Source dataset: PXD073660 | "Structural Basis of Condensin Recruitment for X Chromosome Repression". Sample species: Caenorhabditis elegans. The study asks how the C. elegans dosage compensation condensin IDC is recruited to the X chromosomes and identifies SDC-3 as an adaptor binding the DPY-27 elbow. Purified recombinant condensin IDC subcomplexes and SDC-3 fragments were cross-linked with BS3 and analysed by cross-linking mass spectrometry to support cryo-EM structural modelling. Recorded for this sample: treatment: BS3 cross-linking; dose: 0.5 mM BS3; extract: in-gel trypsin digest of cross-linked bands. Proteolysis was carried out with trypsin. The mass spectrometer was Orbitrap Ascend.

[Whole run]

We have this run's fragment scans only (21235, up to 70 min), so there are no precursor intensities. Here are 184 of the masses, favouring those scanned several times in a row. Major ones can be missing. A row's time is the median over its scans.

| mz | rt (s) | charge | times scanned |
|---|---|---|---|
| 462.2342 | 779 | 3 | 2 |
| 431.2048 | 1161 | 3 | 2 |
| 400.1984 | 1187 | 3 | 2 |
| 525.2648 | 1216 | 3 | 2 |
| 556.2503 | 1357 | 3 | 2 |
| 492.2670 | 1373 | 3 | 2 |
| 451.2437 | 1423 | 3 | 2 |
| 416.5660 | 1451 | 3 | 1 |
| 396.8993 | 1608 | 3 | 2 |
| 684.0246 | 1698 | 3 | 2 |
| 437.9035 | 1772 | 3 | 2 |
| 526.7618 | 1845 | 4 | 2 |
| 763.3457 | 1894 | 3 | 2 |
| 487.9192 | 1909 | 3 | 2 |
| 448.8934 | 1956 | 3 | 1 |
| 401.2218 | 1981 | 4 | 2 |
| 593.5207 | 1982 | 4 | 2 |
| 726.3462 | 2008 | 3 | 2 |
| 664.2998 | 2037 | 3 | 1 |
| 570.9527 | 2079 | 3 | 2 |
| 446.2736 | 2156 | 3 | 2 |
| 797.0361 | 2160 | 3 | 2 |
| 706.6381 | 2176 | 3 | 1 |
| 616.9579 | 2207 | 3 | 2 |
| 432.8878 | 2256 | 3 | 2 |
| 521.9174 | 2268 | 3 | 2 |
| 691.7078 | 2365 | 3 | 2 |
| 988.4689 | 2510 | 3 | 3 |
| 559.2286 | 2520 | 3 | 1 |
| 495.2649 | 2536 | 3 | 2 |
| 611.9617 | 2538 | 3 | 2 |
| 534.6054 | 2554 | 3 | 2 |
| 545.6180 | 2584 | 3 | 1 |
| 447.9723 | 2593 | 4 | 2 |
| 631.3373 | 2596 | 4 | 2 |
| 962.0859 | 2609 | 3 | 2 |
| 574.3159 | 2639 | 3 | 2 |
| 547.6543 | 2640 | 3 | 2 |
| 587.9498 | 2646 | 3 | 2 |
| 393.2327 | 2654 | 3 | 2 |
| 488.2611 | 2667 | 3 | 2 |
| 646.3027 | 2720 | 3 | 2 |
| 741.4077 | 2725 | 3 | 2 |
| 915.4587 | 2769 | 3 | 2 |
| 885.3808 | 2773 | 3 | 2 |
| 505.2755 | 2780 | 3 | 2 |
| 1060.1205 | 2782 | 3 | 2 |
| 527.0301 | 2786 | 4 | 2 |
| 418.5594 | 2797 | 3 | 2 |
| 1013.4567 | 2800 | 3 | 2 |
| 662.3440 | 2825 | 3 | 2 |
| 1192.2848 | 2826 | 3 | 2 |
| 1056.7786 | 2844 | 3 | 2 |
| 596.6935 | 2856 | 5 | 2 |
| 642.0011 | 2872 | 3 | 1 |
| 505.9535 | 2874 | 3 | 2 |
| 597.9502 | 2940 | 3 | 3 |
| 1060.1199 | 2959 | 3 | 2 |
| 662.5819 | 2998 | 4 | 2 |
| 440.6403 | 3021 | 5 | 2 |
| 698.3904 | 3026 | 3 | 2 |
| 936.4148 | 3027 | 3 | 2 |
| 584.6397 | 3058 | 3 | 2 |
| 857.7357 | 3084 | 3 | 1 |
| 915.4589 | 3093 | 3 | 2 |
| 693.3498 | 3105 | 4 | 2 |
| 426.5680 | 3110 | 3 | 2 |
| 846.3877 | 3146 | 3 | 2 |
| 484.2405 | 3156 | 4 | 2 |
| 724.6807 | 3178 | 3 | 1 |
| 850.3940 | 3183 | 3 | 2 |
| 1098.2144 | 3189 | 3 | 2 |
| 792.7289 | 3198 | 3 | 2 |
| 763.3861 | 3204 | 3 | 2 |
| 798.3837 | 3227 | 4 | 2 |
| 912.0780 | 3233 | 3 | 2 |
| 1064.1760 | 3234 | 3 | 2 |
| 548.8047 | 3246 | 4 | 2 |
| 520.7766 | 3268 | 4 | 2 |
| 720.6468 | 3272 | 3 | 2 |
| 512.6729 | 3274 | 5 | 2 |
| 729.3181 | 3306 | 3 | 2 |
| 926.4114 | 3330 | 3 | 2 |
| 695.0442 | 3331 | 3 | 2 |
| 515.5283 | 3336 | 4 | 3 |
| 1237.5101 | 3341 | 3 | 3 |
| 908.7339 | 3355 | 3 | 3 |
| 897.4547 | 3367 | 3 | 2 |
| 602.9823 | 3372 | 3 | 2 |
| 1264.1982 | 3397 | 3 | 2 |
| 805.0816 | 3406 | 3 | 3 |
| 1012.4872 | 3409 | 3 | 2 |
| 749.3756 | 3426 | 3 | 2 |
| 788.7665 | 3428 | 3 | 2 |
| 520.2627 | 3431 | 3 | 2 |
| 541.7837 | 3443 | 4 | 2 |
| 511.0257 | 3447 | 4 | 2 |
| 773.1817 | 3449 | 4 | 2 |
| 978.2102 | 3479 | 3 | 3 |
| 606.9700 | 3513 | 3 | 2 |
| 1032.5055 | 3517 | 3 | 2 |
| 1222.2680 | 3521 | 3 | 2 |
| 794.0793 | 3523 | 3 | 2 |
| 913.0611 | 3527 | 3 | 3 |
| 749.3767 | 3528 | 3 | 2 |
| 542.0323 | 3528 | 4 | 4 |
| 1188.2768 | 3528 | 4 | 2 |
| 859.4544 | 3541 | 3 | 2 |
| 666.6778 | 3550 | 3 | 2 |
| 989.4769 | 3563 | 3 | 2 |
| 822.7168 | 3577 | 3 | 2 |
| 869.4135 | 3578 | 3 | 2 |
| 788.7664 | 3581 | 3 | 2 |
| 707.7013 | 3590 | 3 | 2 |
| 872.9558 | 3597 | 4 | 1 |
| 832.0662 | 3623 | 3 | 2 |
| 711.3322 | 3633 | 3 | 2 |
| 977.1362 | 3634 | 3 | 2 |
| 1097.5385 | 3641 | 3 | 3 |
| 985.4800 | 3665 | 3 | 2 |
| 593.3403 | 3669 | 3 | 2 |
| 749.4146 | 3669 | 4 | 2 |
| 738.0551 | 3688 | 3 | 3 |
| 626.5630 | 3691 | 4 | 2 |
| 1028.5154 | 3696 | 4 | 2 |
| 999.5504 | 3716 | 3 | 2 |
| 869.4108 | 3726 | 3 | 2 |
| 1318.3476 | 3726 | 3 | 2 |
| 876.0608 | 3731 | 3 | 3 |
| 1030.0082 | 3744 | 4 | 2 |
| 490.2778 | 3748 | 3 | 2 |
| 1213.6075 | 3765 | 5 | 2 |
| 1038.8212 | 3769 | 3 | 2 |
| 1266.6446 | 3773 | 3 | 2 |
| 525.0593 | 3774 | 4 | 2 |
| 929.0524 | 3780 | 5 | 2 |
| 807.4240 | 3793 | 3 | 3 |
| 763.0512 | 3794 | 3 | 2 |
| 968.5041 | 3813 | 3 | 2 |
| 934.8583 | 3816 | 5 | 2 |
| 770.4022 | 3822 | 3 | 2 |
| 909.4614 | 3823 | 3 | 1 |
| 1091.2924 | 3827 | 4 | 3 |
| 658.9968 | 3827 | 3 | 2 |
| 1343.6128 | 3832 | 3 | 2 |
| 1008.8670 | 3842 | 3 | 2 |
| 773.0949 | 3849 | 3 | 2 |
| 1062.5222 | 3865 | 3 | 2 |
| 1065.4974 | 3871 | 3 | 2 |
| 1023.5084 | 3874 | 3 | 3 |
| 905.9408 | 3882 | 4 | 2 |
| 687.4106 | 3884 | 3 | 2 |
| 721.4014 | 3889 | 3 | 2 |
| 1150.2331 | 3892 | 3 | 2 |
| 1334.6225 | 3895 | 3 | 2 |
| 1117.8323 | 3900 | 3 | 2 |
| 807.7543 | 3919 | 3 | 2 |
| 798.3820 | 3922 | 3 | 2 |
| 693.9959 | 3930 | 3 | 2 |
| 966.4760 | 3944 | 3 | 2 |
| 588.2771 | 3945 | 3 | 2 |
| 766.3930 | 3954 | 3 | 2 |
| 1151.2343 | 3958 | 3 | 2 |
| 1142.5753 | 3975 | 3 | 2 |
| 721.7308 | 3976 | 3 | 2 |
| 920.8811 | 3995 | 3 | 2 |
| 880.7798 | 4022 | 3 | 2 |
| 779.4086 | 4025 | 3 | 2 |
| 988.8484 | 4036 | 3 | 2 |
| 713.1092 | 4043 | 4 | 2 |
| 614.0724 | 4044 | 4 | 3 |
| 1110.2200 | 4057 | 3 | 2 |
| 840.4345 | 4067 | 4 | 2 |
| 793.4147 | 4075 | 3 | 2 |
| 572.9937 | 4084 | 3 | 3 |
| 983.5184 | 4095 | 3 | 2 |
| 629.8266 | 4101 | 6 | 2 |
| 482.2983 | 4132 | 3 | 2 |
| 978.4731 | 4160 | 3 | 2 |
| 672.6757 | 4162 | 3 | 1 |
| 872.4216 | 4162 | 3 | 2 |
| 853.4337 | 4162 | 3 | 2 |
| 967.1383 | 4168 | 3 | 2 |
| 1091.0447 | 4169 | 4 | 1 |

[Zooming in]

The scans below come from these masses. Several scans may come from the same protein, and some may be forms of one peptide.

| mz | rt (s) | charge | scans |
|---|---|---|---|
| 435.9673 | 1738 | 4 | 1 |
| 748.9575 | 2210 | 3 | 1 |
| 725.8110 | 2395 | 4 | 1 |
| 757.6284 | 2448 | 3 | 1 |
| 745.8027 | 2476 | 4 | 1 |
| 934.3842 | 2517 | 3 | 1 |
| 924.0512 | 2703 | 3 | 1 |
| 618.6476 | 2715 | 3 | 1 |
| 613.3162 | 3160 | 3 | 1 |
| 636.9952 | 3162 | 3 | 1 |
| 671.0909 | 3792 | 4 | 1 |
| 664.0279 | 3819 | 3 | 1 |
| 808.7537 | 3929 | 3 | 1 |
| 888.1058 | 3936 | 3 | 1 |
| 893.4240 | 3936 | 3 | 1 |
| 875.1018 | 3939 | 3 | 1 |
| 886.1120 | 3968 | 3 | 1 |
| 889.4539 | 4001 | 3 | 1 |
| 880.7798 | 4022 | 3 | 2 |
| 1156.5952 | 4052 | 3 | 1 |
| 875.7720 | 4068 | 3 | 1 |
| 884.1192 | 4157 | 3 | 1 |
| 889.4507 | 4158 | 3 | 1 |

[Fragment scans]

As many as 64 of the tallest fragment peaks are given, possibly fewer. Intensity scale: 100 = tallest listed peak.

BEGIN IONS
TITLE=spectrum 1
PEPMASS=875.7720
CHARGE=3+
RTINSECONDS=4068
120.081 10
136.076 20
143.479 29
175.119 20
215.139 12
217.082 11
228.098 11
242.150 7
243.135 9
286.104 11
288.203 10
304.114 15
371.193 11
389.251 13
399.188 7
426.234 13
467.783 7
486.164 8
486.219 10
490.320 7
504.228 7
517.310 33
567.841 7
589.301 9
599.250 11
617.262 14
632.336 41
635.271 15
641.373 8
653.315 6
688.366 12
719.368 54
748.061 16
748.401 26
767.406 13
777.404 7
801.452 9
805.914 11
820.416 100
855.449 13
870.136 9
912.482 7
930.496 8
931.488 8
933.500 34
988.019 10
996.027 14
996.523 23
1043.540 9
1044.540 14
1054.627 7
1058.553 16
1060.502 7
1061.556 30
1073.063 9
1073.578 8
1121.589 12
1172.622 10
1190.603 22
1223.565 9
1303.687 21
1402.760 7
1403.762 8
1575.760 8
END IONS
Best match: TDSLSMPSIQYVLEQLTSN[Deamidated]QTLR
How sure: high
Protein: Condensin complex subunit dpy-26 (dpy-26, G5EGE9)
Identified fragments: imm Y at 136.076 | y1 at 175.119 | internal LT at 215.139 | b2 at 217.082 | internal IQ at 242.150 | internal LE at 243.135 | b3-H2O at 286.104 | y2 at 288.203 | b3 at 304.114 | internal LEQ at 371.193 | y3 at 389.251 | b4-H2O at 399.188 | internal PSIQ at 426.234 | b5-H2O at 486.219 | b5 at 504.228 | y4 at 517.310 | internal PSIQY at 589.301 | b6-H2O at 617.262 | y5 at 632.336 | b6 at 635.271 | internal PSIQYV at 688.366 | y6 at 719.368 | y7 at 820.416 | y8 at 933.500 | y17²⁺ at 996.027 | y17²⁺ 13C at 996.523 | y9-H2O at 1043.540 | y9-NH3 at 1044.540 | b10 at 1060.502 | y9 at 1061.556 | y10 at 1190.603 | b11 at 1223.565 | y11 at 1303.687 | y12 at 1402.760 | y12 13C at 1403.762

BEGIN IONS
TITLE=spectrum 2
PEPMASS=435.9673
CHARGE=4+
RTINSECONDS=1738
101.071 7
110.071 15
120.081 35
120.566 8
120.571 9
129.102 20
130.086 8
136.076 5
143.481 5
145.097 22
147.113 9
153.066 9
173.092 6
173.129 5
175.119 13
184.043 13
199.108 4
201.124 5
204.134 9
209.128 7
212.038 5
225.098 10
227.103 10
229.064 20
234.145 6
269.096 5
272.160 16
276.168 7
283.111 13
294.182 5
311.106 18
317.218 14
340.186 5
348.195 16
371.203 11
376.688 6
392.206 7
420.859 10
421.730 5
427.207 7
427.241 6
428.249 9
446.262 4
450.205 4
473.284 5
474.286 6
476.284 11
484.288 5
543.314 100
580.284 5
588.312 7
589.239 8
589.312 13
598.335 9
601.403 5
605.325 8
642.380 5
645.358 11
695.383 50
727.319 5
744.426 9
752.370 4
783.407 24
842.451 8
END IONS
Best match: TASHINQM[Oxidation]FPNIHSK
How sure: very high
Protein: Condensin complex subunit dpy-26 (dpy-26, G5EGE9)
Identified fragments: imm Q at 101.071 | imm H at 110.071 | imm F at 120.081 | y1-H2O at 129.102 | y1-NH3 at 130.086 | a2 at 145.097 | y1 at 147.113 | b2 at 173.092 | y2 at 234.145 | y6²⁺ at 348.195 | y3 at 371.203 | b7²⁺ at 376.688 | y7²⁺ at 421.730 | b8²⁺ at 450.205 | y4 at 484.288 | y5 at 598.335 | y6 at 695.383 | b7 at 752.370 | y7 at 842.451

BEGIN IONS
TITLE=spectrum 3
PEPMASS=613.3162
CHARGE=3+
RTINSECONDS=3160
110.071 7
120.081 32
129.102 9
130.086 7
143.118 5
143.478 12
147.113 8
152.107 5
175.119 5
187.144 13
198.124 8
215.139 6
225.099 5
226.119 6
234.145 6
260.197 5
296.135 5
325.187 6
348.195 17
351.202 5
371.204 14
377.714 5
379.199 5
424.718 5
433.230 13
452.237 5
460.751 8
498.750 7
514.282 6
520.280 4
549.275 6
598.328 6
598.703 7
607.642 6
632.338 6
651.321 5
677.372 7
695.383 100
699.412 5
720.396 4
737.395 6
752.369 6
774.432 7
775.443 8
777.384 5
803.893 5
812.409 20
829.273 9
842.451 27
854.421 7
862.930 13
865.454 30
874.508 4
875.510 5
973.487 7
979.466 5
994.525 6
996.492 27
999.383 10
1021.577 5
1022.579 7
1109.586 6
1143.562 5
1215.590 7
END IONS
Relative to scan 2, the neutral mass is about 97.09 Da heavier. Recurring here: that scan's y1, y2, y3, y5, y6, y6²⁺ and y7. Moved by the same mass, divided by the ion's charge: that scan's b8²⁺ to 498.750 (b9²⁺ here).
Best match: LTASHINQMFPNIHSK
How sure: very high
Protein: Condensin complex subunit dpy-26 (dpy-26, G5EGE9)
Identified fragments: imm H at 110.071 | imm F at 120.081 | y1-H2O at 129.102 | y1-NH3 at 130.086 | y1 at 147.113 | a2 at 187.144 | b2 at 215.139 | internal SH at 225.099 | y2 at 234.145 | internal ASH at 296.135 | internal PNI at 325.187 | y6²⁺ at 348.195 | y3 at 371.204 | b8-NH3²⁺ at 424.718 | b8²⁺ at 433.230 | b9²⁺ at 498.750 | internal PNIHS at 549.275 | y5 at 598.328 | prec-NH3³⁺ at 607.642 | y6-H2O at 677.372 | y6 at 695.383 | b7 at 737.395 | y14-NH3²⁺ at 803.893 | y14²⁺ at 812.409 | y7 at 842.451 | y15-NH3²⁺ at 854.421 | y15²⁺ at 862.930 | b8 at 865.454 | y8 at 973.487 | b9-NH3 at 979.466 | b9 at 996.492 | b10 at 1143.562 | y10 at 1215.590

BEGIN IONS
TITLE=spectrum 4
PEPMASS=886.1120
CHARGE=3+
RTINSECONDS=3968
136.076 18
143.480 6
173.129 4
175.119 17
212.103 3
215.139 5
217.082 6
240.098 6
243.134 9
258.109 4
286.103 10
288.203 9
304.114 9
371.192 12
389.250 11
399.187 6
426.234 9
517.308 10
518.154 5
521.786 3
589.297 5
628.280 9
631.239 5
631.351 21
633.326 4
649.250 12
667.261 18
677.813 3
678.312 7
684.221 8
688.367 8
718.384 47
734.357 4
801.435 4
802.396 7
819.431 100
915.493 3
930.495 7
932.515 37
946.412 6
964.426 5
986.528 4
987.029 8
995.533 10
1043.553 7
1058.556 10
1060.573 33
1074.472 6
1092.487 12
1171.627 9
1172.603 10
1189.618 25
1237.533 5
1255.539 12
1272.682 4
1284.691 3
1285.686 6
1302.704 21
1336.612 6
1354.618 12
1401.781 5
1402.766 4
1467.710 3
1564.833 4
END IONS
Relative to scan 1, the neutral mass is about 31.02 Da heavier. Shared peaks include that scan's b2, b3, y1, y2, y3 and y4.
Best match: TDSLSM[Dioxidation]PSIQYVLEQLTSNQTLR
How sure: high
Protein: Condensin complex subunit dpy-26 (dpy-26, G5EGE9)
Identified fragments: imm Y at 136.076 | y1 at 175.119 | internal LT at 215.139 | b2 at 217.082 | internal EQ-H2O at 240.098 | internal LE at 243.134 | internal EQ at 258.109 | b3-H2O at 286.103 | y2 at 288.203 | b3 at 304.114 | internal LEQ at 371.192 | y3 at 389.250 | b4-H2O at 399.187 | internal PSIQ at 426.234 | y4 at 517.308 | y9-H2O²⁺ at 521.786 | internal PSIQY at 589.297 | y5 at 631.351 | b6-H2O at 649.250 | b6 at 667.261 | internal PSIQYV at 688.367 | y6 at 718.384 | y7 at 819.431 | y8-NH3 at 915.493 | y8 at 932.515 | b9-H2O at 946.412 | b9 at 964.426 | y17-H2O²⁺ at 986.528 | y17-H2O²⁺ 13C at 987.029 | y17²⁺ at 995.533 | y9-NH3 at 1043.553 | y9 at 1060.573 | b10-H2O at 1074.472 | b10 at 1092.487 | y10 at 1189.618 | b11-H2O at 1237.533 | b11 at 1255.539 | y11-H2O at 1284.691 | y11 at 1302.704 | b12-H2O at 1336.612 | b12 at 1354.618 | b13 at 1467.710 | y13 at 1564.833

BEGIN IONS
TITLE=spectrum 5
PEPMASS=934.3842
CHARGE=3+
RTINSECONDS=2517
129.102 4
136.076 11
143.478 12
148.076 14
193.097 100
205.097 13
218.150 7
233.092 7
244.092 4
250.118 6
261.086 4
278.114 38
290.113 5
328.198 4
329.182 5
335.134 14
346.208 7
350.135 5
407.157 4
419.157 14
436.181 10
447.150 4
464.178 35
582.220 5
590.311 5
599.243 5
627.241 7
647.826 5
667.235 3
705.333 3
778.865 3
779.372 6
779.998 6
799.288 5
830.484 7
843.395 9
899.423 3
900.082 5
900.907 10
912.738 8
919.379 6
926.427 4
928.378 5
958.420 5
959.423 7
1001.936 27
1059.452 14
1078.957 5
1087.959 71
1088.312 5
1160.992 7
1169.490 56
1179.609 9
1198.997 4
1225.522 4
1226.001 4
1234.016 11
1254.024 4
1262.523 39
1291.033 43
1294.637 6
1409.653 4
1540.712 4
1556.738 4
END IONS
Best match: [Carbamidomethyl]-YGGEYGDSDDEFDDSFDRQSIQAK
How sure: moderate
Protein: Condensin complex subunit dpy-26 (dpy-26, G5EGE9), if the peptide is right
Identified fragments: y1-H2O at 129.102 | imm Y at 136.076 | a1 at 193.097 | y2 at 218.150 | internal GGE at 244.092 | a2 at 250.118 | b2 at 278.114 | y3-H2O at 328.198 | y3-NH3 at 329.182 | b3 at 335.134 | y3 at 346.208 | internal GEY at 350.135 | internal GGEY at 407.157 | a4 at 436.181 | b4 at 464.178 | y10²⁺ at 590.311 | a5 at 599.243 | b5 at 627.241 | y11²⁺ at 647.826 | y12²⁺ at 705.333 | y13²⁺ at 778.865 | y13²⁺ 13C at 779.372 | b7 at 799.288 | y7 at 830.484 | y14²⁺ at 843.395 | y15²⁺ at 900.907 | prec-H2O³⁺ at 928.378 | y16²⁺ at 958.420 | y17²⁺ at 1001.936 | y18²⁺ at 1059.452 | y19-H2O²⁺ at 1078.957 | y19²⁺ at 1087.959 | y20²⁺ at 1169.490 | y10 at 1179.609 | y21²⁺ at 1234.016 | y22-NH3²⁺ at 1254.024 | y22²⁺ at 1262.523 | y23²⁺ at 1291.033 | y11 at 1294.637 | y12 at 1409.653 | y13 at 1556.738

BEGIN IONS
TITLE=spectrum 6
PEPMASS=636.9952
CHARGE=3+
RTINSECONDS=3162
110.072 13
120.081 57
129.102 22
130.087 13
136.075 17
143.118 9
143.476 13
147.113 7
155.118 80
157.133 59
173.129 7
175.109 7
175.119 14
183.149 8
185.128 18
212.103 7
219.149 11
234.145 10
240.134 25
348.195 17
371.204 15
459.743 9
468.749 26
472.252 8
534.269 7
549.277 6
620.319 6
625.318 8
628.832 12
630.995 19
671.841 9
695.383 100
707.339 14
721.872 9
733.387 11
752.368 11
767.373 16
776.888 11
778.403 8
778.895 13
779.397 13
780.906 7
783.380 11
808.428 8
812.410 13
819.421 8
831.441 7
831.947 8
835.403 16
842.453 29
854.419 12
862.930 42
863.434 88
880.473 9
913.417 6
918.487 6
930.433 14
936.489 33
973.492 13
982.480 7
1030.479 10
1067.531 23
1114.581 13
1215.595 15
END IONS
Compared with scan 3, this peptide measures about 71.04 Da heavier. Shared peaks include that scan's y3, y6, y6²⁺, y7, y8, y10, y14²⁺ and y15²⁺. Shifted by that mass, divided by the ion's charge: scan 3's b7 to 808.428 (b8 here), b8 to 936.489 (b9 here), b8²⁺ to 468.749 (b9²⁺ here), b9 to 1067.531 (b10 here), b9²⁺ to 534.269 (b10²⁺ here).
Best match: ALTASHINQMFPNIHSK
How sure: very high
Protein: Condensin complex subunit dpy-26 (dpy-26, G5EGE9)
Identified fragments: imm H at 110.072 | imm F at 120.081 | y1-H2O at 129.102 | y1-NH3 at 130.087 | y1 at 147.113 | a2 at 157.133 | b2 at 185.128 | internal PN at 212.103 | y2 at 234.145 | y6²⁺ at 348.195 | y3 at 371.204 | b9-H2O²⁺ at 459.743 | b9²⁺ at 468.749 | internal FPNI at 472.252 | b10²⁺ at 534.269 | internal PNIHS at 549.277 | prec-H2O³⁺ at 630.995 | y6 at 695.383 | y13²⁺ at 776.888 | b8 at 808.428 | y14²⁺ at 812.410 | y7 at 842.453 | y15-NH3²⁺ at 854.419 | y15²⁺ at 862.930 | b9-H2O at 918.487 | b9 at 936.489 | y8 at 973.492 | b10 at 1067.531 | y10 at 1215.595

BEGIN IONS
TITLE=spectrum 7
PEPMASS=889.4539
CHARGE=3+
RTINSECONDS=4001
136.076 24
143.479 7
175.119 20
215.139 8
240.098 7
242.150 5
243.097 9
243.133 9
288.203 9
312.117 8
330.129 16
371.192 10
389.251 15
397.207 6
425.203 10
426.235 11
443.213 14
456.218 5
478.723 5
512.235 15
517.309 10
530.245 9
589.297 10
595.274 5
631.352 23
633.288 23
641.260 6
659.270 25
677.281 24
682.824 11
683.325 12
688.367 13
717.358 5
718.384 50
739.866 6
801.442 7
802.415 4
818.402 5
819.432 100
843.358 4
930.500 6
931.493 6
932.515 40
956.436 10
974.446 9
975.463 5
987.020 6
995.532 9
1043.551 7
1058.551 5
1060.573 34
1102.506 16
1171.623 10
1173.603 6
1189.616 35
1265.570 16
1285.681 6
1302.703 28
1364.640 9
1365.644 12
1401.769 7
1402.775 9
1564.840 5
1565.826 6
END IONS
Relative to scan 4, the neutral mass is about 10.03 Da heavier. Shared peaks include scan 4's y6, y7, y8, y9, y10, y11, y13 and y17²⁺. Shifted by that mass: that scan's b6 to 677.281, b9 to 974.446, b10 to 1102.506, b11 to 1265.570, b12 to 1364.640.
Best match: [Delta:H(2)C(2)]-TDSLSM[Oxidation]PSIQYVLEQLTSNQTLR
How sure: moderate
Protein: Condensin complex subunit dpy-26 (dpy-26, G5EGE9), if the peptide is right
Identified fragments: imm Y at 136.076 | y1 at 175.119 | internal LT at 215.139 | internal IQ at 242.150 | b2 at 243.097 | internal LE at 243.133 | y2 at 288.203 | b3-H2O at 312.117 | b3 at 330.129 | internal LEQ at 371.192 | y3 at 389.251 | b4-H2O at 425.203 | internal PSIQ at 426.235 | b4 at 443.213 | b5-H2O at 512.235 | y4 at 517.309 | b5 at 530.245 | internal PSIQY at 589.297 | y5 at 631.352 | b6-H2O at 659.270 | b6 at 677.281 | internal PSIQYV at 688.367 | y6 at 718.384 | y7 at 819.432 | b8-H2O at 843.358 | y8 at 932.515 | b9-H2O at 956.436 | b9 at 974.446 | y17-NH3²⁺ at 987.020 | y17²⁺ at 995.532 | y9-NH3 at 1043.551 | y9 at 1060.573 | b10 at 1102.506 | y10 at 1189.616 | b11 at 1265.570 | y11-NH3 at 1285.681 | y11 at 1302.703 | b12 at 1364.640 | b12 13C at 1365.644 | y12 at 1401.769 | y12 13C at 1402.775 | y13 at 1564.840

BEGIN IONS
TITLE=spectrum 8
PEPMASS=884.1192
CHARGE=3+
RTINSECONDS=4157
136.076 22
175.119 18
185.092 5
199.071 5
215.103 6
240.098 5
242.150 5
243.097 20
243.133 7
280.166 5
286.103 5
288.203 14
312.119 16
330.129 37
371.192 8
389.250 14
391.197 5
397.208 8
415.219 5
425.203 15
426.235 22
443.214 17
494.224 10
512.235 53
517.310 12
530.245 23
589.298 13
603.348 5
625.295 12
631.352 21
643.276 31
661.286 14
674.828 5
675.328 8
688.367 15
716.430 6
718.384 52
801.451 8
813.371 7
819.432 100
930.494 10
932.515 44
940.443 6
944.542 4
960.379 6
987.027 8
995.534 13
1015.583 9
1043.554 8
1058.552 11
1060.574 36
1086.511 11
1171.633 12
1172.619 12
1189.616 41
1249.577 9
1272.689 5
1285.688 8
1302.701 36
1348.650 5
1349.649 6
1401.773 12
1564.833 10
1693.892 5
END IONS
Relative to scan 4, this peptide measures about 5.98 Da lighter. Shared peaks include that scan's y6, y7, y8, y9, y10, y11, y13 and y17²⁺. Shifted by that mass: that scan's b6 to 661.286, b10 to 1086.511, b11 to 1249.577, b12 to 1348.650.
Best match: [Delta:H(2)C(2)]-TDSLSMPSIQYVLEQLTSNQTLR
How sure: moderate
Protein: Condensin complex subunit dpy-26 (dpy-26, G5EGE9), if the peptide is right
Identified fragments: imm Y at 136.076 | y1 at 175.119 | internal PS at 185.092 | a2 at 215.103 | internal IQ at 242.150 | b2 at 243.097 | internal LE at 243.133 | y2 at 288.203 | b3-H2O at 312.119 | b3 at 330.129 | internal LEQ at 371.192 | y3 at 389.250 | internal QYV at 391.197 | a4 at 415.219 | b4-H2O at 425.203 | internal PSIQ at 426.235 | b4 at 443.214 | b5-H2O at 512.235 | y4 at 517.310 | b5 at 530.245 | internal PSIQY at 589.298 | y5 at 631.352 | b6-H2O at 643.276 | b6 at 661.286 | internal PSIQYV at 688.367 | y6 at 718.384 | y7 at 819.432 | y8 at 932.515 | b9-H2O at 940.443 | y17-NH3²⁺ at 987.027 | y17²⁺ at 995.534 | y9-NH3 at 1043.554 | y9 at 1060.574 | b10 at 1086.511 | y10 at 1189.616 | b11 at 1249.577 | y11 at 1302.701 | b12 at 1348.650 | b12 13C at 1349.649 | y12 at 1401.773 | y13 at 1564.833

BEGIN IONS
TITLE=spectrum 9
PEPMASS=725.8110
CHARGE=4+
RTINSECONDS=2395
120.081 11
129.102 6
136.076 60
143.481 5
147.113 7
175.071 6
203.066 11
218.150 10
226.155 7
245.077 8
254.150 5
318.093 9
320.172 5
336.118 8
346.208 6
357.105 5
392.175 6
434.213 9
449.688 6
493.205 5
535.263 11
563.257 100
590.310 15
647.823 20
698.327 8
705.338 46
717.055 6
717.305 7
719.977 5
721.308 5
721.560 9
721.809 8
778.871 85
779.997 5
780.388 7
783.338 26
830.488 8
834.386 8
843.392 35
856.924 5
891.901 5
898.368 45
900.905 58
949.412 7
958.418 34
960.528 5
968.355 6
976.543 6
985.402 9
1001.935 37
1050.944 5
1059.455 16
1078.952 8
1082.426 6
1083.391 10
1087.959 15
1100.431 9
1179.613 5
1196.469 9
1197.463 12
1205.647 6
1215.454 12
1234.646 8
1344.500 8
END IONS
Best match: RYGGEYGDSDDEFDDSFDRQSIQAK
How sure: very high
Protein: Condensin complex subunit dpy-26 (dpy-26, G5EGE9)
Identified fragments: imm F at 120.081 | y1-H2O at 129.102 | imm Y at 136.076 | y1 at 147.113 | internal DS-CO at 175.071 | internal DS at 203.066 | y2 at 218.150 | internal DE at 245.077 | internal DSD at 318.093 | b2 at 320.172 | internal YGD at 336.118 | y3 at 346.208 | b7²⁺ at 392.175 | b4 at 434.213 | b8²⁺ at 449.688 | b9²⁺ at 493.205 | a5 at 535.263 | b5 at 563.257 | y10²⁺ at 590.310 | y11²⁺ at 647.823 | y12²⁺ at 705.338 | prec-H2O⁴⁺ at 721.308 | prec-NH3⁴⁺ at 721.560 | prec-NH3⁴⁺ 13C at 721.809 | y13²⁺ at 778.871 | y20³⁺ at 779.997 | b7 at 783.338 | y7 at 830.488 | y14-H2O²⁺ at 834.386 | y14²⁺ at 843.392 | y15-H2O²⁺ at 891.901 | b8 at 898.368 | y15²⁺ at 900.905 | y16-H2O²⁺ at 949.412 | y16²⁺ at 958.418 | b9 at 985.402 | y17²⁺ at 1001.935 | y18-NH3²⁺ at 1050.944 | y18²⁺ at 1059.455 | y19-H2O²⁺ at 1078.952 | b10-H2O at 1082.426 | y19²⁺ at 1087.959 | b10 at 1100.431 | y10 at 1179.613 | b11 at 1215.454 | b12 at 1344.500

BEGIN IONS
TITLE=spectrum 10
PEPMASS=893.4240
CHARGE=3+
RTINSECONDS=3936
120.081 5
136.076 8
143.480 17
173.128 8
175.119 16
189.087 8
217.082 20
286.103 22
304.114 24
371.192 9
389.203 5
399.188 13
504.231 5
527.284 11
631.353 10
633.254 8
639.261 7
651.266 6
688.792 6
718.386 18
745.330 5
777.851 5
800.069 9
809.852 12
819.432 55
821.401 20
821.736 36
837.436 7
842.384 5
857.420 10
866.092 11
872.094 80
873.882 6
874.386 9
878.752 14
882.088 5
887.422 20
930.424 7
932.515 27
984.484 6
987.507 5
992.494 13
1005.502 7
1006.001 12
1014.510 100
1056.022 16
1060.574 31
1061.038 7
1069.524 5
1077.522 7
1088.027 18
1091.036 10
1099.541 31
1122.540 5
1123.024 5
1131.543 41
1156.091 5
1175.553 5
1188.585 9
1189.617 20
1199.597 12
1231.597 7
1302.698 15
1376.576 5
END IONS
Best match: unknown

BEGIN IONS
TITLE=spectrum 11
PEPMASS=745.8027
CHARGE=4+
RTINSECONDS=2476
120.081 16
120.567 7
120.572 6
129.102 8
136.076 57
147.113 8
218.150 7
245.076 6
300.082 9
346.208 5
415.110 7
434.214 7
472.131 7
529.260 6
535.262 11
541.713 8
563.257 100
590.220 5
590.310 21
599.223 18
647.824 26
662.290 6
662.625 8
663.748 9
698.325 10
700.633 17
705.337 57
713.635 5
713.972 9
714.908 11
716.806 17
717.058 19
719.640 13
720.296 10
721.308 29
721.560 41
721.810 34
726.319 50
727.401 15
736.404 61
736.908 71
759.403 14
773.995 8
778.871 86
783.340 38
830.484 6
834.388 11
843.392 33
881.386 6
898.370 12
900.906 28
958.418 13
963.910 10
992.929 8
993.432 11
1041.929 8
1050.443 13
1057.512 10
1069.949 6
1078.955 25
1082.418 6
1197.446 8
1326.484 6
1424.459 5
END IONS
Against scan 9, this peptide measures about 79.97 Da heavier. The peaks in common include that scan's y7, y10²⁺, y11²⁺, y12²⁺, y13²⁺, y14²⁺, y15²⁺ and y16²⁺. Shifted by that mass: that scan's b12 to 1424.459.
Best match: RYGGEYGDS[Phospho]DDEFDDSFDRQSIQAK
How sure: very high
Protein: Condensin complex subunit dpy-26 (dpy-26, G5EGE9)
Identified fragments: imm F at 120.081 | y1-H2O at 129.102 | imm Y at 136.076 | y1 at 147.113 | y2 at 218.150 | internal DE at 245.076 | y3 at 346.208 | b4 at 434.214 | a5 at 535.262 | b10-H3PO4²⁺ at 541.713 | b5 at 563.257 | y10²⁺ at 590.310 | b11-H3PO4²⁺ at 599.223 | y11²⁺ at 647.824 | b12-H3PO4²⁺ at 663.748 | a6 at 698.325 | y12²⁺ at 705.337 | prec-H3PO4⁴⁺ at 721.308 | prec-H3PO4⁴⁺ 13C at 721.560 | prec-H3PO4⁴⁺ 13C2 at 721.810 | b6 at 726.319 | y13²⁺ at 778.871 | b7 at 783.340 | y7 at 830.484 | y14-H2O²⁺ at 834.388 | y14²⁺ at 843.392 | b8 at 898.370 | y15²⁺ at 900.906 | y16²⁺ at 958.418 | y17-H3PO4²⁺ at 992.929 | y17-H3PO4²⁺ 13C at 993.432 | y18-H3PO4²⁺ at 1050.443 | y19-H3PO4²⁺ at 1078.955 | b10-H3PO4 at 1082.418 | b11-H3PO4 at 1197.446 | b12-H3PO4 at 1326.484 | b12 at 1424.459

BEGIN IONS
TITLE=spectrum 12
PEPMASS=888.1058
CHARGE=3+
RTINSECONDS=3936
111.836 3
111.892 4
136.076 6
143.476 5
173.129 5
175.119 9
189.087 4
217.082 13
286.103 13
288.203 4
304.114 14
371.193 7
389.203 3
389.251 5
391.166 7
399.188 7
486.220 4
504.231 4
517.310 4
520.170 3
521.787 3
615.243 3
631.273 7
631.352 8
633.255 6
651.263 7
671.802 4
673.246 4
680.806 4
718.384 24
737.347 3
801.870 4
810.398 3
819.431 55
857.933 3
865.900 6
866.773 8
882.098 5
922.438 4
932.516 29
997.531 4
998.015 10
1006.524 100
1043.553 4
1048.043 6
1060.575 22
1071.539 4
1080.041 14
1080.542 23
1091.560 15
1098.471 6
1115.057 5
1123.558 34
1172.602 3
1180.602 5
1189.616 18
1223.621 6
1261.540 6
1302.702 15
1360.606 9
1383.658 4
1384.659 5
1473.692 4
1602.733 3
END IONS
Best match: unidentified

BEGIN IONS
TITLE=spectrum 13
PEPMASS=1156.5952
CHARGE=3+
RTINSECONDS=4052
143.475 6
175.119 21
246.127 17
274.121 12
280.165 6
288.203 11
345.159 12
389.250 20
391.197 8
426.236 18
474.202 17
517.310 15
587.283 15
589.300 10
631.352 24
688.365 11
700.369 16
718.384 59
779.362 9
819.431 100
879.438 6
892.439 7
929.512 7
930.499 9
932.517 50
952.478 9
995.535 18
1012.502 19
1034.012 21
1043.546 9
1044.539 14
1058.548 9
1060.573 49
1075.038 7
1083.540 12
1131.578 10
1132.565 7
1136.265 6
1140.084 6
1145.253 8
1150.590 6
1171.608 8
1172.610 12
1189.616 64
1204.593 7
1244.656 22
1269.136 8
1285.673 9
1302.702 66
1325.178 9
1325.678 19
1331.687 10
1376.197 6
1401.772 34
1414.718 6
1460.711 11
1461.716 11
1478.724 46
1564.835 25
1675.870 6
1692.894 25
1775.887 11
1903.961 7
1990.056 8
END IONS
Relative to scan 4, the neutral mass is about 811.45 Da heavier. The peaks in common include that scan's y6, y7, y8, y9, y10, y11, y13 and y17²⁺. Moved by the same mass: scan 4's b6 to 1478.724 (b13 here), b9 to 1775.887 (b16 here), b10 to 1903.961 (b17 here).
Best match: C[Carbamidomethyl]LAEILKTDSLSM[Oxidation]PSIQYVLEQLTSNQTLR
How sure: very high
Protein: Condensin complex subunit dpy-26 (dpy-26, G5EGE9)
Identified fragments: y1 at 175.119 | a2 at 246.127 | b2 at 274.121 | y2 at 288.203 | b3 at 345.159 | y3 at 389.250 | internal QYV at 391.197 | internal PSIQ at 426.236 | b4 at 474.202 | y4 at 517.310 | b5 at 587.283 | internal PSIQY at 589.300 | y5 at 631.352 | internal PSIQYV at 688.365 | b6 at 700.369 | y6 at 718.384 | y7 at 819.431 | b16-H2O²⁺ at 879.438 | b8 at 929.512 | y8 at 932.517 | b17²⁺ at 952.478 | y17²⁺ at 995.535 | b18²⁺ at 1034.012 | y9-NH3 at 1043.546 | b9 at 1044.539 | y9 at 1060.573 | b19-NH3²⁺ at 1075.038 | b19²⁺ at 1083.540 | b10 at 1131.578 | b20²⁺ at 1140.084 | prec-H2O³⁺ at 1150.590 | y10-H2O at 1171.608 | y10-H2O 13C at 1172.610 | y10 at 1189.616 | b11 at 1244.656 | y11-NH3 at 1285.673 | y11 at 1302.702 | b23²⁺ at 1325.178 | b23²⁺ 13C at 1325.678 | b12 at 1331.687 | y24-NH3²⁺ at 1376.197 | y12 at 1401.772 | b13-CH4SO at 1414.718 | b13-H2O at 1460.711 | b13-H2O 13C at 1461.716 | b13 at 1478.724 | y13 at 1564.835 | y14-NH3 at 1675.870 | y14 at 1692.894 | b16 at 1775.887 | b17 at 1903.961 | y17 at 1990.056

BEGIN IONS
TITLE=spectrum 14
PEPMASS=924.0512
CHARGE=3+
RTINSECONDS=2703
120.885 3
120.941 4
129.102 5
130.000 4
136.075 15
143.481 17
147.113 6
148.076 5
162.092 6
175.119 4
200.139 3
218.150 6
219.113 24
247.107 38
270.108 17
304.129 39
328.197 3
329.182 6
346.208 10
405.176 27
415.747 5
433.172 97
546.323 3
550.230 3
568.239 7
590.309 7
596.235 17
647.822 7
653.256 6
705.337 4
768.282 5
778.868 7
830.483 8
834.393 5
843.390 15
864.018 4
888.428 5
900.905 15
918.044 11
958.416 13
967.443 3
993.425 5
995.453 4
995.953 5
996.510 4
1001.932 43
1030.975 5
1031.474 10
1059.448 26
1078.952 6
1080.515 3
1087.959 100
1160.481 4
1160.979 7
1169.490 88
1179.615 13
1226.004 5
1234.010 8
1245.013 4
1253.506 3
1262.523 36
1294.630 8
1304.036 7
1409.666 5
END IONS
Compared with scan 9, the neutral mass is about 130.08 Da lighter. The peaks in common include that scan's y12²⁺, y13²⁺, y14²⁺, y15²⁺, y16²⁺, y17²⁺, y18²⁺ and y19²⁺. Moved by the same mass: scan 9's b4 to 304.129 (b3 here), b5 to 433.172 (b4 here), b7 to 653.256 (b6 here), b8 to 768.282 (b7 here).
Best match: [Delta:H(2)C(2)]-YGGEYGDSDDEFDDSFDRQSIQAK
How sure: high
Protein: Condensin complex subunit dpy-26 (dpy-26, G5EGE9)
Identified fragments: y1-H2O at 129.102 | imm Y at 136.075 | y1 at 147.113 | a1 at 162.092 | y2-H2O at 200.139 | y2 at 218.150 | a2 at 219.113 | b2 at 247.107 | b3 at 304.129 | y3-H2O at 328.197 | y3-NH3 at 329.182 | y3 at 346.208 | a4 at 405.176 | y7²⁺ at 415.747 | b4 at 433.172 | y5 at 546.323 | a5 at 568.239 | y10²⁺ at 590.309 | b5 at 596.235 | y11²⁺ at 647.822 | b6 at 653.256 | y12²⁺ at 705.337 | b7 at 768.282 | y13²⁺ at 778.868 | y7 at 830.483 | y14-H2O²⁺ at 834.393 | y14²⁺ at 843.390 | y15²⁺ at 900.905 | prec-H2O³⁺ at 918.044 | y16²⁺ at 958.416 | y17-NH3²⁺ at 993.425 | y17²⁺ at 1001.932 | y18²⁺ at 1059.448 | y19-H2O²⁺ at 1078.952 | y19²⁺ at 1087.959 | y20-H2O²⁺ at 1160.481 | y20-NH3²⁺ at 1160.979 | y20²⁺ at 1169.490 | y10 at 1179.615 | y21²⁺ at 1234.010 | y22-H2O²⁺ at 1253.506 | y22²⁺ at 1262.523 | y11 at 1294.630 | y12 at 1409.666

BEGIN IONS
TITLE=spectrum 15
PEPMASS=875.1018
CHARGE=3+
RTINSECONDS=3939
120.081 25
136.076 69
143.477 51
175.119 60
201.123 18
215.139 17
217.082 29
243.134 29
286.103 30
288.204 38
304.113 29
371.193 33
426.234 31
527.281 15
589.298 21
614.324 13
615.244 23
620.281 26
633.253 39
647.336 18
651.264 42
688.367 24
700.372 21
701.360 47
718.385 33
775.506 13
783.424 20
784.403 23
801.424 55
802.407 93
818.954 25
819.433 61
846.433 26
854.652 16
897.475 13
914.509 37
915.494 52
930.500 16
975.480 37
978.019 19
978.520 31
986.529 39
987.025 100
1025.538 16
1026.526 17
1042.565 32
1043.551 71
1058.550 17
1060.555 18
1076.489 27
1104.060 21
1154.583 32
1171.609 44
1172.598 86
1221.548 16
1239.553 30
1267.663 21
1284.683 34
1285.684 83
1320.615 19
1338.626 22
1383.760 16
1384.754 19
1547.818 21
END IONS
Best match: TDSLSM[Oxidation]PSIQYVLEQLTSN[Ammonia-loss]QTLR
How sure: low
Alternatives: TDSLSM[Oxidation]PSIQYVLEQLTSNQ[Ammonia-loss]TLR, very low
The fragments leave the site open.
Protein: Condensin complex subunit dpy-26 (dpy-26, G5EGE9), if the peptide is right
Identified fragments for the leading candidate: imm Y at 136.076 | y1 at 175.119 | internal SL at 201.123 | internal LT at 215.139 | b2 at 217.082 | internal LE at 243.134 | b3-H2O at 286.103 | y2 at 288.204 | b3 at 304.113 | internal LEQ at 371.193 | internal PSIQ at 426.234 | internal PSIQY at 589.298 | y5 at 614.324 | b6-H2O at 633.253 | b6 at 651.264 | internal PSIQYV at 688.367 | y6 at 701.360 | y7-H2O at 784.403 | y7 at 802.407 | y8-H2O at 897.475 | y8 at 915.494 | y17-H2O²⁺ at 978.019 | y17-NH3²⁺ at 978.520 | y17²⁺ at 987.025 | y9-H2O at 1025.538 | y9-NH3 at 1026.526 | y9 at 1043.551 | y18²⁺ at 1060.555 | b10 at 1076.489 | y19²⁺ at 1104.060 | y10-H2O at 1154.583 | y10 at 1172.598 | b11-H2O at 1221.548 | b11 at 1239.553 | y11-H2O at 1267.663 | y11 at 1285.684 | b12-H2O at 1320.615 | b12 at 1338.626 | y12 at 1384.754 | y13 at 1547.818

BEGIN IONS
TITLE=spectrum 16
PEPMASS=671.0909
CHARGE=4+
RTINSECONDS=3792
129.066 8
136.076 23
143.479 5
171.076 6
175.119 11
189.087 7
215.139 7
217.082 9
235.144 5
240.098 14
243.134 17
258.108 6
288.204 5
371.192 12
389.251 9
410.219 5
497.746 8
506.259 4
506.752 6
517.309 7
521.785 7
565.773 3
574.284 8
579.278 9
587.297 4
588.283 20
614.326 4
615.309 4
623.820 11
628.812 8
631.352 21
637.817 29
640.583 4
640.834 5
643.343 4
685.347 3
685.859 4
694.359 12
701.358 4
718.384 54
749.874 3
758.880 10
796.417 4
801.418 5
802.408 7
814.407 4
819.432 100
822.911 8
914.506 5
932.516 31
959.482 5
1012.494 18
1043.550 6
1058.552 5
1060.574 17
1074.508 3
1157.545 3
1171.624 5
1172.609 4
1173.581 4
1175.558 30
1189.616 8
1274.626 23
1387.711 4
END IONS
Best match: TDSLSM[Carbamidomethyl]PSIQYVLEQLTSNQTLR
How sure: low
Alternatives: [Carbamidomethyl]-TDSLSMPSIQYVLEQLTSNQTLR, very low; TDSLSMPSIQYVLE[Carbamidomethyl]QLTSNQTLR, very low; TD[Carbamidomethyl]SLSMPSIQYVLEQLTSNQTLR, very low
The fragments leave the site open.
Protein: Condensin complex subunit dpy-26 (dpy-26, G5EGE9), if the peptide is right
Identified fragments for the leading candidate: imm Y at 136.076 | y1 at 175.119 | a2 at 189.087 | internal LT at 215.139 | b2 at 217.082 | internal EQ-H2O at 240.098 | internal LE at 243.134 | internal EQ at 258.108 | y2 at 288.204 | internal LEQ at 371.192 | y3 at 389.251 | y7²⁺ at 410.219 | y4 at 517.309 | y9-H2O²⁺ at 521.785 | y5-NH3 at 614.326 | y5 at 631.352 | y11-NH3²⁺ at 643.343 | y6-NH3 at 701.358 | y6 at 718.384 | y7-H2O at 801.418 | y7-NH3 at 802.408 | y7 at 819.432 | y8-H2O at 914.506 | y8 at 932.516 | y9-NH3 at 1043.550 | y9 at 1060.574 | y10 at 1189.616

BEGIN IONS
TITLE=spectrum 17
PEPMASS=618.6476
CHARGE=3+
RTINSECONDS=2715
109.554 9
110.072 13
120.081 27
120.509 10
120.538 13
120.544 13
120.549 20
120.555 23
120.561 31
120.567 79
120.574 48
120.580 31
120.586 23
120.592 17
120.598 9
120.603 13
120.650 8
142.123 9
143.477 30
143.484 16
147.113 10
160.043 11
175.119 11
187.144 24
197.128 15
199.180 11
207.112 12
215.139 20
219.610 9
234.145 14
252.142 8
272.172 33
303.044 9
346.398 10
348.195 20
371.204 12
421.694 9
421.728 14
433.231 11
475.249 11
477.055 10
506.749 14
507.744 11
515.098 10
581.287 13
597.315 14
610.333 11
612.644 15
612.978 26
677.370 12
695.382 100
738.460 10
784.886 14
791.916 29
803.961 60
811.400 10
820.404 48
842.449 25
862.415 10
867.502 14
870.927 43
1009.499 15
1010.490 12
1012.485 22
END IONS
Against scan 3, the neutral mass is about 15.99 Da heavier. The peaks in common include scan 3's b2, b8²⁺, y1, y2, y3, y6, y6²⁺ and y7. Shifted by that mass, divided by the ion's charge: that scan's b9 to 1012.485, b9²⁺ to 506.749, y14²⁺ to 820.404, y15²⁺ to 870.927.
Best match: LTASHINQM[Oxidation]FPNIHSK
How sure: very high
Protein: Condensin complex subunit dpy-26 (dpy-26, G5EGE9)
Identified fragments: imm H at 110.072 | imm F at 120.081 | y1 at 147.113 | a2 at 187.144 | b2-H2O at 197.128 | b2 at 215.139 | y2 at 234.145 | y6²⁺ at 348.195 | y3 at 371.204 | y7²⁺ at 421.728 | b8²⁺ at 433.231 | b9²⁺ at 506.749 | prec-CH4SO³⁺ at 597.315 | prec-H2O³⁺ at 612.644 | prec-NH3³⁺ at 612.978 | y6-H2O at 677.370 | y6 at 695.382 | y13²⁺ at 784.886 | y14-H2O²⁺ at 811.400 | y14²⁺ at 820.404 | y7 at 842.449 | y15-NH3²⁺ at 862.415 | y15²⁺ at 870.927 | b9 at 1012.485

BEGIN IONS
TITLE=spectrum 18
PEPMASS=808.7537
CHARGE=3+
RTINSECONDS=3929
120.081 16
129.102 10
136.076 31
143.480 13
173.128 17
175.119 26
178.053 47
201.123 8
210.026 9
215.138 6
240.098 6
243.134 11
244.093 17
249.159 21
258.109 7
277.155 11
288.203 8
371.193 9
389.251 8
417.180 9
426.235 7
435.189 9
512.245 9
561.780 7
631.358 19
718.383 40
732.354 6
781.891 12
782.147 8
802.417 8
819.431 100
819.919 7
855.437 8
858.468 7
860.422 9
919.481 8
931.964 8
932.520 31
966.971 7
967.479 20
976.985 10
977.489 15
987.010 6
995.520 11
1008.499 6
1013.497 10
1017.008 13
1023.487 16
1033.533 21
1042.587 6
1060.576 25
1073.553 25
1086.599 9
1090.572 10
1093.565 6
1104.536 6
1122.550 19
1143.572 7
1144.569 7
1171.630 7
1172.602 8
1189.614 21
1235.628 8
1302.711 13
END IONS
Against scan 13, the neutral mass is about 1043.52 Da lighter. The peaks in common include scan 13's y5, y6, y7, y8, y9, y10, y11 and y17²⁺. Shifted by that mass: scan 13's b13 to 435.189 (b4 here), b16 to 732.354 (b7 here), b17 to 860.422 (b8 here).
Best match: SLSM[Oxidation]PSIQYVLEQLTSNQTLR
How sure: very high
Protein: Condensin complex subunit dpy-26 (dpy-26, G5EGE9)
Identified fragments: imm Y at 136.076 | a2 at 173.128 | y1 at 175.119 | b2 at 201.123 | internal LT at 215.138 | internal EQ-H2O at 240.098 | internal LE at 243.134 | internal EQ at 258.109 | y2 at 288.203 | b4-CH4SO at 371.193 | y3 at 389.251 | b4-H2O at 417.180 | internal PSIQ at 426.235 | b4 at 435.189 | y5 at 631.358 | y6 at 718.383 | b7 at 732.354 | y7-NH3 at 802.417 | y7 at 819.431 | b8 at 860.422 | y8 at 932.520 | y17-NH3²⁺ at 987.010 | y17²⁺ at 995.520 | b9 at 1023.487 | y9 at 1060.576 | b10-H2O at 1104.536 | b10 at 1122.550 | b11-CH4SO at 1171.630 | y10-NH3 at 1172.602 | y10 at 1189.614 | b11 at 1235.628 | y11 at 1302.711

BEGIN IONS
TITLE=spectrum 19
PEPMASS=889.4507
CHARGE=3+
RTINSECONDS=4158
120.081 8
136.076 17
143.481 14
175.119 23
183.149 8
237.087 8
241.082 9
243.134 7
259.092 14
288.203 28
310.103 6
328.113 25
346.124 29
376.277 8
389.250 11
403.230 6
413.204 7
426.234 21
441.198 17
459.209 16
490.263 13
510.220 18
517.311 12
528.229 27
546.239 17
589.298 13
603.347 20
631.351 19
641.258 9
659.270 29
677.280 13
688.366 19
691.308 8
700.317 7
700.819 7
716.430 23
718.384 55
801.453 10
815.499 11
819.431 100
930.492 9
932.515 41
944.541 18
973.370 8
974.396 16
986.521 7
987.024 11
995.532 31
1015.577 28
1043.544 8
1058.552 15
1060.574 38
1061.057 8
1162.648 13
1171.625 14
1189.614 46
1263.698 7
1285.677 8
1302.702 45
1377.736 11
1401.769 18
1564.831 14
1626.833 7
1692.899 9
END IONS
Relative to scan 4, this peptide measures about 10.02 Da heavier. The peaks in common include that scan's y6, y7, y8, y9, y10, y11, y13 and y17²⁺. Shifted by that mass: scan 4's b6 to 677.280.
Best match: [Acetyl]-TDSLSMPSIQYVLEQLTSNQTLR
How sure: high
Protein: Condensin complex subunit dpy-26 (dpy-26, G5EGE9)
Identified fragments: imm Y at 136.076 | y1 at 175.119 | b2-H2O at 241.082 | internal LE at 243.134 | b2 at 259.092 | y2 at 288.203 | b3-H2O at 328.113 | b3 at 346.124 | y3 at 389.250 | internal PSIQ at 426.234 | b4-H2O at 441.198 | b4 at 459.209 | y4 at 517.311 | b5-H2O at 528.229 | b5 at 546.239 | internal PSIQY at 589.298 | y5 at 631.351 | b6-H2O at 659.270 | b6 at 677.280 | internal PSIQYV at 688.366 | y6 at 718.384 | y7 at 819.431 | y8 at 932.515 | y17-H2O²⁺ at 986.521 | y17-NH3²⁺ at 987.024 | y17²⁺ at 995.532 | y9-NH3 at 1043.544 | y9 at 1060.574 | y18²⁺ at 1061.057 | y10 at 1189.614 | y11-NH3 at 1285.677 | y11 at 1302.702 | y12 at 1401.769 | y13 at 1564.831 | y14 at 1692.899

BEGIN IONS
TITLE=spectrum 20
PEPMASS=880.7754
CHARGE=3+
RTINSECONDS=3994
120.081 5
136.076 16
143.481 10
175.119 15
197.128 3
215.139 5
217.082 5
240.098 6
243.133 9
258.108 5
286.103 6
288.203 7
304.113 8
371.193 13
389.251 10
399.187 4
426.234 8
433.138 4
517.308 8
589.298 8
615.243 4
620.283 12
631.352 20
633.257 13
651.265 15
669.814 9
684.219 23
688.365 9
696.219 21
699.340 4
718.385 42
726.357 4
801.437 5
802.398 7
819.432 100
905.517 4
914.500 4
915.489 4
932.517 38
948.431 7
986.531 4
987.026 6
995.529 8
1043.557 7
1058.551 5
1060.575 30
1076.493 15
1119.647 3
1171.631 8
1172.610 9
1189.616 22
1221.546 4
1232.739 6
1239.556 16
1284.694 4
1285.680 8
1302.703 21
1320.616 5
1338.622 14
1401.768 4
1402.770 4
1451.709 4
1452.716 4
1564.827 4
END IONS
Relative to scan 18, the neutral mass is about 216.07 Da heavier. Recurring here: scan 18's y5, y6, y7, y8, y9, y10, y11 and y17²⁺. Shifted by that mass: that scan's b4 to 651.265 (b6 here), b7 to 948.431 (b9 here), b8 to 1076.493 (b10 here), b9 to 1239.556 (b11 here), b10 to 1338.622 (b12 here).
Best match: TDSLSM[Oxidation]PSIQYVLEQLTSNQTLR
How sure: very high
Protein: Condensin complex subunit dpy-26 (dpy-26, G5EGE9)
Identified fragments: imm Y at 136.076 | y1 at 175.119 | internal LT-H2O at 197.128 | internal LT at 215.139 | b2 at 217.082 | internal EQ-H2O at 240.098 | internal LE at 243.133 | internal EQ at 258.108 | b3-H2O at 286.103 | y2 at 288.203 | b3 at 304.113 | internal LEQ at 371.193 | y3 at 389.251 | b4-H2O at 399.187 | internal PSIQ at 426.234 | y4 at 517.308 | internal PSIQY at 589.298 | y5 at 631.352 | b6-H2O at 633.257 | b6 at 651.265 | internal PSIQYV at 688.365 | y6 at 718.385 | y7-NH3 at 802.398 | y7 at 819.432 | y8-H2O at 914.500 | y8-NH3 at 915.489 | y8 at 932.517 | b9 at 948.431 | y17-H2O²⁺ at 986.531 | y17-NH3²⁺ at 987.026 | y17²⁺ at 995.529 | y9-NH3 at 1043.557 | y9 at 1060.575 | b10 at 1076.493 | y10 at 1189.616 | b11-H2O at 1221.546 | b11 at 1239.556 | y11-H2O at 1284.694 | y11-NH3 at 1285.680 | y11 at 1302.703 | b12-H2O at 1320.616 | b12 at 1338.622 | y12 at 1401.768 | y12 13C at 1402.770 | b13 at 1451.709 | b13 13C at 1452.716 | y13 at 1564.827

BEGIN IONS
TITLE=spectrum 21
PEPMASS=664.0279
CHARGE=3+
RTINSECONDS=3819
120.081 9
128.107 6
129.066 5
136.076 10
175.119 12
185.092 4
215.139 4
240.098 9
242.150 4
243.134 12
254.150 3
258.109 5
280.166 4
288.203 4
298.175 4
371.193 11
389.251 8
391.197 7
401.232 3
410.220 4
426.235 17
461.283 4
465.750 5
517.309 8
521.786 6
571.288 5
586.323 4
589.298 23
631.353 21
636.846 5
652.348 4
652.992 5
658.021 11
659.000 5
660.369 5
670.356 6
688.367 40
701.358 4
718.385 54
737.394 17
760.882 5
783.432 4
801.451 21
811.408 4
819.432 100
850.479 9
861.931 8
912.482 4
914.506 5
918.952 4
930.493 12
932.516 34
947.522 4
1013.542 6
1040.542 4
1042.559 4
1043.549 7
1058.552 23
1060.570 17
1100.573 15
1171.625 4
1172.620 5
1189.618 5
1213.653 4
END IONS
Relative to scan 18, this peptide measures about 434.18 Da lighter. The peaks in common include scan 18's y2, y3, y5, y6, y7, y8, y9 and y10. Shifted by that mass: that scan's b7 to 298.175 (b3 here), b8 to 426.235 (b4 here), b9 to 589.298 (b5 here), b10 to 688.367 (b6 here), b11 to 801.451 (b7 here).
Best match: PSIQYVLEQLTSNQTLR
How sure: very high
Protein: Condensin complex subunit dpy-26 (dpy-26, G5EGE9)
Identified fragments: imm Y at 136.076 | y1 at 175.119 | b2 at 185.092 | internal LT at 215.139 | internal EQ-H2O at 240.098 | internal IQ at 242.150 | internal LE at 243.134 | internal EQ at 258.109 | b3-H2O at 280.166 | y2 at 288.203 | b3 at 298.175 | internal LEQ at 371.193 | y3 at 389.251 | internal QYV at 391.197 | y7²⁺ at 410.220 | b4 at 426.235 | y4 at 517.309 | y9-H2O²⁺ at 521.786 | b5-H2O at 571.288 | b5 at 589.298 | y5 at 631.353 | prec-H2O³⁺ at 658.021 | a6 at 660.369 | b6-H2O at 670.356 | b6 at 688.367 | y6-NH3 at 701.358 | y6 at 718.385 | b7-H2O at 783.432 | b7 at 801.451 | y7 at 819.432 | b8-H2O at 912.482 | y8-H2O at 914.506 | b8 at 930.493 | y8 at 932.516 | b9-H2O at 1040.542 | y9-H2O at 1042.559 | y9-NH3 at 1043.549 | b9 at 1058.552 | y9 at 1060.570 | b10 at 1171.625 | b10 13C at 1172.620 | y10 at 1189.618

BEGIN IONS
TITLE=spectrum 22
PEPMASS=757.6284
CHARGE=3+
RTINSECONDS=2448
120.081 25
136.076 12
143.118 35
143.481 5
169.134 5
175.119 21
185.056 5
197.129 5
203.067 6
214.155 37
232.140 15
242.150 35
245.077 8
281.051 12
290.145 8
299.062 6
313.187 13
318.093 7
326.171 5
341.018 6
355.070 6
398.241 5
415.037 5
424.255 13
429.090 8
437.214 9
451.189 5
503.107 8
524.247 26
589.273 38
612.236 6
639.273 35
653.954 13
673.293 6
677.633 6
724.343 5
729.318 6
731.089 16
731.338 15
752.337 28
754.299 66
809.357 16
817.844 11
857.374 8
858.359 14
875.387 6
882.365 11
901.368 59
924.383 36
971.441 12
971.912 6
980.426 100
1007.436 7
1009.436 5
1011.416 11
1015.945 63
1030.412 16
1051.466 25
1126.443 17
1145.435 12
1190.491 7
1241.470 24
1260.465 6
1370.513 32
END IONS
Best match: [Delta:H(2)C(2)]-RYGGEYGDSDDEFDDSFDR
How sure: low
Protein: Condensin complex subunit dpy-26 (dpy-26, G5EGE9), if the peptide is right
Identified fragments: imm F at 120.081 | imm Y at 136.076 | y1 at 175.119 | internal DS-H2O at 185.056 | internal DS at 203.067 | internal DE at 245.077 | y2 at 290.145 | internal DSD at 318.093 | y3 at 437.214 | y7²⁺ at 451.189 | y4 at 524.247 | b5 at 589.273 | b11-H2O²⁺ at 612.236 | y5 at 639.273 | a6 at 724.343 | b6 at 752.337 | y6 at 754.299 | b7 at 809.357 | y7 at 901.368 | b8 at 924.383 | b9 at 1011.416 | y8 at 1030.412 | b10 at 1126.443 | y9 at 1145.435 | b11 at 1241.470 | y10 at 1260.465 | b12 at 1370.513

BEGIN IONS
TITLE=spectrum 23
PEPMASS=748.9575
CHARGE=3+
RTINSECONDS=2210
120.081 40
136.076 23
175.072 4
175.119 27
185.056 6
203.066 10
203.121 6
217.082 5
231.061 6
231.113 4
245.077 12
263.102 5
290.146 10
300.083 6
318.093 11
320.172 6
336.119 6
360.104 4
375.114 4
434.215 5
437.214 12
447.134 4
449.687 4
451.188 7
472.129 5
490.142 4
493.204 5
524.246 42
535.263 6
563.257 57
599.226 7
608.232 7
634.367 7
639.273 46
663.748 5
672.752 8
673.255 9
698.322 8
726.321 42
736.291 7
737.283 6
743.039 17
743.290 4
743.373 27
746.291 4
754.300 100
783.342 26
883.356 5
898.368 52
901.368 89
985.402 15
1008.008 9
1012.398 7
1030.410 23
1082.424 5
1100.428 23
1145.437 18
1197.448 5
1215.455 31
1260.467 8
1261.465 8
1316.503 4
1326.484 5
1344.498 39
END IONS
Relative to scan 9, the neutral mass is about 655.36 Da lighter. The peaks in common include scan 9's b7, b8, b8²⁺, b9, b9²⁺, b10, b11 and b12. Shifted by that mass, divided by the ion's charge: that scan's y7 to 175.119 (y1 here), y10 to 524.246 (y4 here), y13²⁺ to 451.188 (y7²⁺ here).
Best match: RYGGEYGDSDDEFDDSFDR
How sure: very high
Protein: Condensin complex subunit dpy-26 (dpy-26, G5EGE9)
Identified fragments: imm F at 120.081 | imm Y at 136.076 | internal DS-CO at 175.072 | y1 at 175.119 | internal DS-H2O at 185.056 | internal DS at 203.066 | internal DE-CO at 217.082 | internal DD at 231.061 | internal DE at 245.077 | internal FD at 263.102 | y2 at 290.146 | internal DSD-H2O at 300.083 | internal DSD at 318.093 | b2 at 320.172 | internal YGD at 336.119 | internal DDE at 360.104 | internal GDSD at 375.114 | b4 at 434.215 | y3 at 437.214 | internal SDDE at 447.134 | b8²⁺ at 449.687 | y7²⁺ at 451.188 | b9²⁺ at 493.204 | y4 at 524.246 | a5 at 535.263 | b5 at 563.257 | b11-H2O²⁺ at 599.226 | b11²⁺ at 608.232 | y5 at 639.273 | b12-H2O²⁺ at 663.748 | b12²⁺ at 672.752 | b12²⁺ 13C at 673.255 | a6 at 698.322 | b6 at 726.321 | y6-H2O at 736.291 | prec-NH3³⁺ at 743.290 | b13²⁺ at 746.291 | y6 at 754.300 | b7 at 783.342 | y7-H2O at 883.356 | b8 at 898.368 | y7 at 901.368 | b9 at 985.402 | y8-H2O at 1012.398 | y8 at 1030.410 | b10-H2O at 1082.424 | b10 at 1100.428 | y9 at 1145.437 | b11-H2O at 1197.448 | b11 at 1215.455 | y10 at 1260.467 | y10 13C at 1261.465 | a12 at 1316.503 | b12-H2O at 1326.484 | b12 at 1344.498

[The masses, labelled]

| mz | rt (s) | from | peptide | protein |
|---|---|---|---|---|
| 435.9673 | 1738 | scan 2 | TASHINQM[Oxidation]FPNIHSK | dpy-26 |
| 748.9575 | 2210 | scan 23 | RYGGEYGDSDDEFDDSFDR | dpy-26 |
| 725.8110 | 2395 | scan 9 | RYGGEYGDSDDEFDDSFDRQSIQAK | dpy-26 |
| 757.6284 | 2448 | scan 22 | [Delta:H(2)C(2)]-RYGGEYGDSDDEFDDSFDR (uncertain) | dpy-26, if the peptide is right |
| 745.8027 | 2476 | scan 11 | RYGGEYGDS[Phospho]DDEFDDSFDRQSIQAK | dpy-26 |
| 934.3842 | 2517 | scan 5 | [Carbamidomethyl]-YGGEYGDSDDEFDDSFDRQSIQAK (uncertain) | dpy-26, if the peptide is right |
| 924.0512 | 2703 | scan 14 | [Delta:H(2)C(2)]-YGGEYGDSDDEFDDSFDRQSIQAK | dpy-26 |
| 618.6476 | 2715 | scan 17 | LTASHINQM[Oxidation]FPNIHSK | dpy-26 |
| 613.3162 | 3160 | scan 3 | LTASHINQMFPNIHSK | dpy-26 |
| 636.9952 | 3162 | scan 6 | ALTASHINQMFPNIHSK | dpy-26 |
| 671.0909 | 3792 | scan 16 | TDSLSM[Carbamidomethyl]PSIQYVLEQLTSNQTLR (only a guess) | dpy-26, if the peptide is right |
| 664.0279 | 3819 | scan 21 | PSIQYVLEQLTSNQTLR | dpy-26 |
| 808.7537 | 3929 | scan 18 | SLSM[Oxidation]PSIQYVLEQLTSNQTLR | dpy-26 |
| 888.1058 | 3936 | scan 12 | no label | - |
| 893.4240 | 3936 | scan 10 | no label | - |
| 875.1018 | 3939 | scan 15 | TDSLSM[Oxidation]PSIQYVLEQLTSN[Ammonia-loss]QTLR (only a guess) | dpy-26, if the peptide is right |
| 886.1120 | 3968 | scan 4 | TDSLSM[Dioxidation]PSIQYVLEQLTSNQTLR | dpy-26 |
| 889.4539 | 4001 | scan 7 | [Delta:H(2)C(2)]-TDSLSM[Oxidation]PSIQYVLEQLTSNQTLR (uncertain) | dpy-26, if the peptide is right |
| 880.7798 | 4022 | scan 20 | TDSLSM[Oxidation]PSIQYVLEQLTSNQTLR | dpy-26 |
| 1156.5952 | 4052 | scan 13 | C[Carbamidomethyl]LAEILKTDSLSM[Oxidation]PSIQYVLEQLTSNQTLR | dpy-26 |
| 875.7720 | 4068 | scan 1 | TDSLSMPSIQYVLEQLTSN[Deamidated]QTLR | dpy-26 |
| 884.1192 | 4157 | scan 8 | [Delta:H(2)C(2)]-TDSLSMPSIQYVLEQLTSNQTLR (uncertain) | dpy-26, if the peptide is right |
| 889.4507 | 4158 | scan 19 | [Acetyl]-TDSLSMPSIQYVLEQLTSNQTLR | dpy-26 |

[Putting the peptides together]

- Scans 1, 2, 3, 4, 6, 9, 11, 13, 14, 17, 18, 19, 20, 21 and 23: 10 peptides of Condensin complex subunit dpy-26 (dpy-26, G5EGE9). These scans cover residues 960-1001 and 1011-1040 of its 1263 residues. Scans 5, 7, 8, 15, 16 and 22 may belong here too.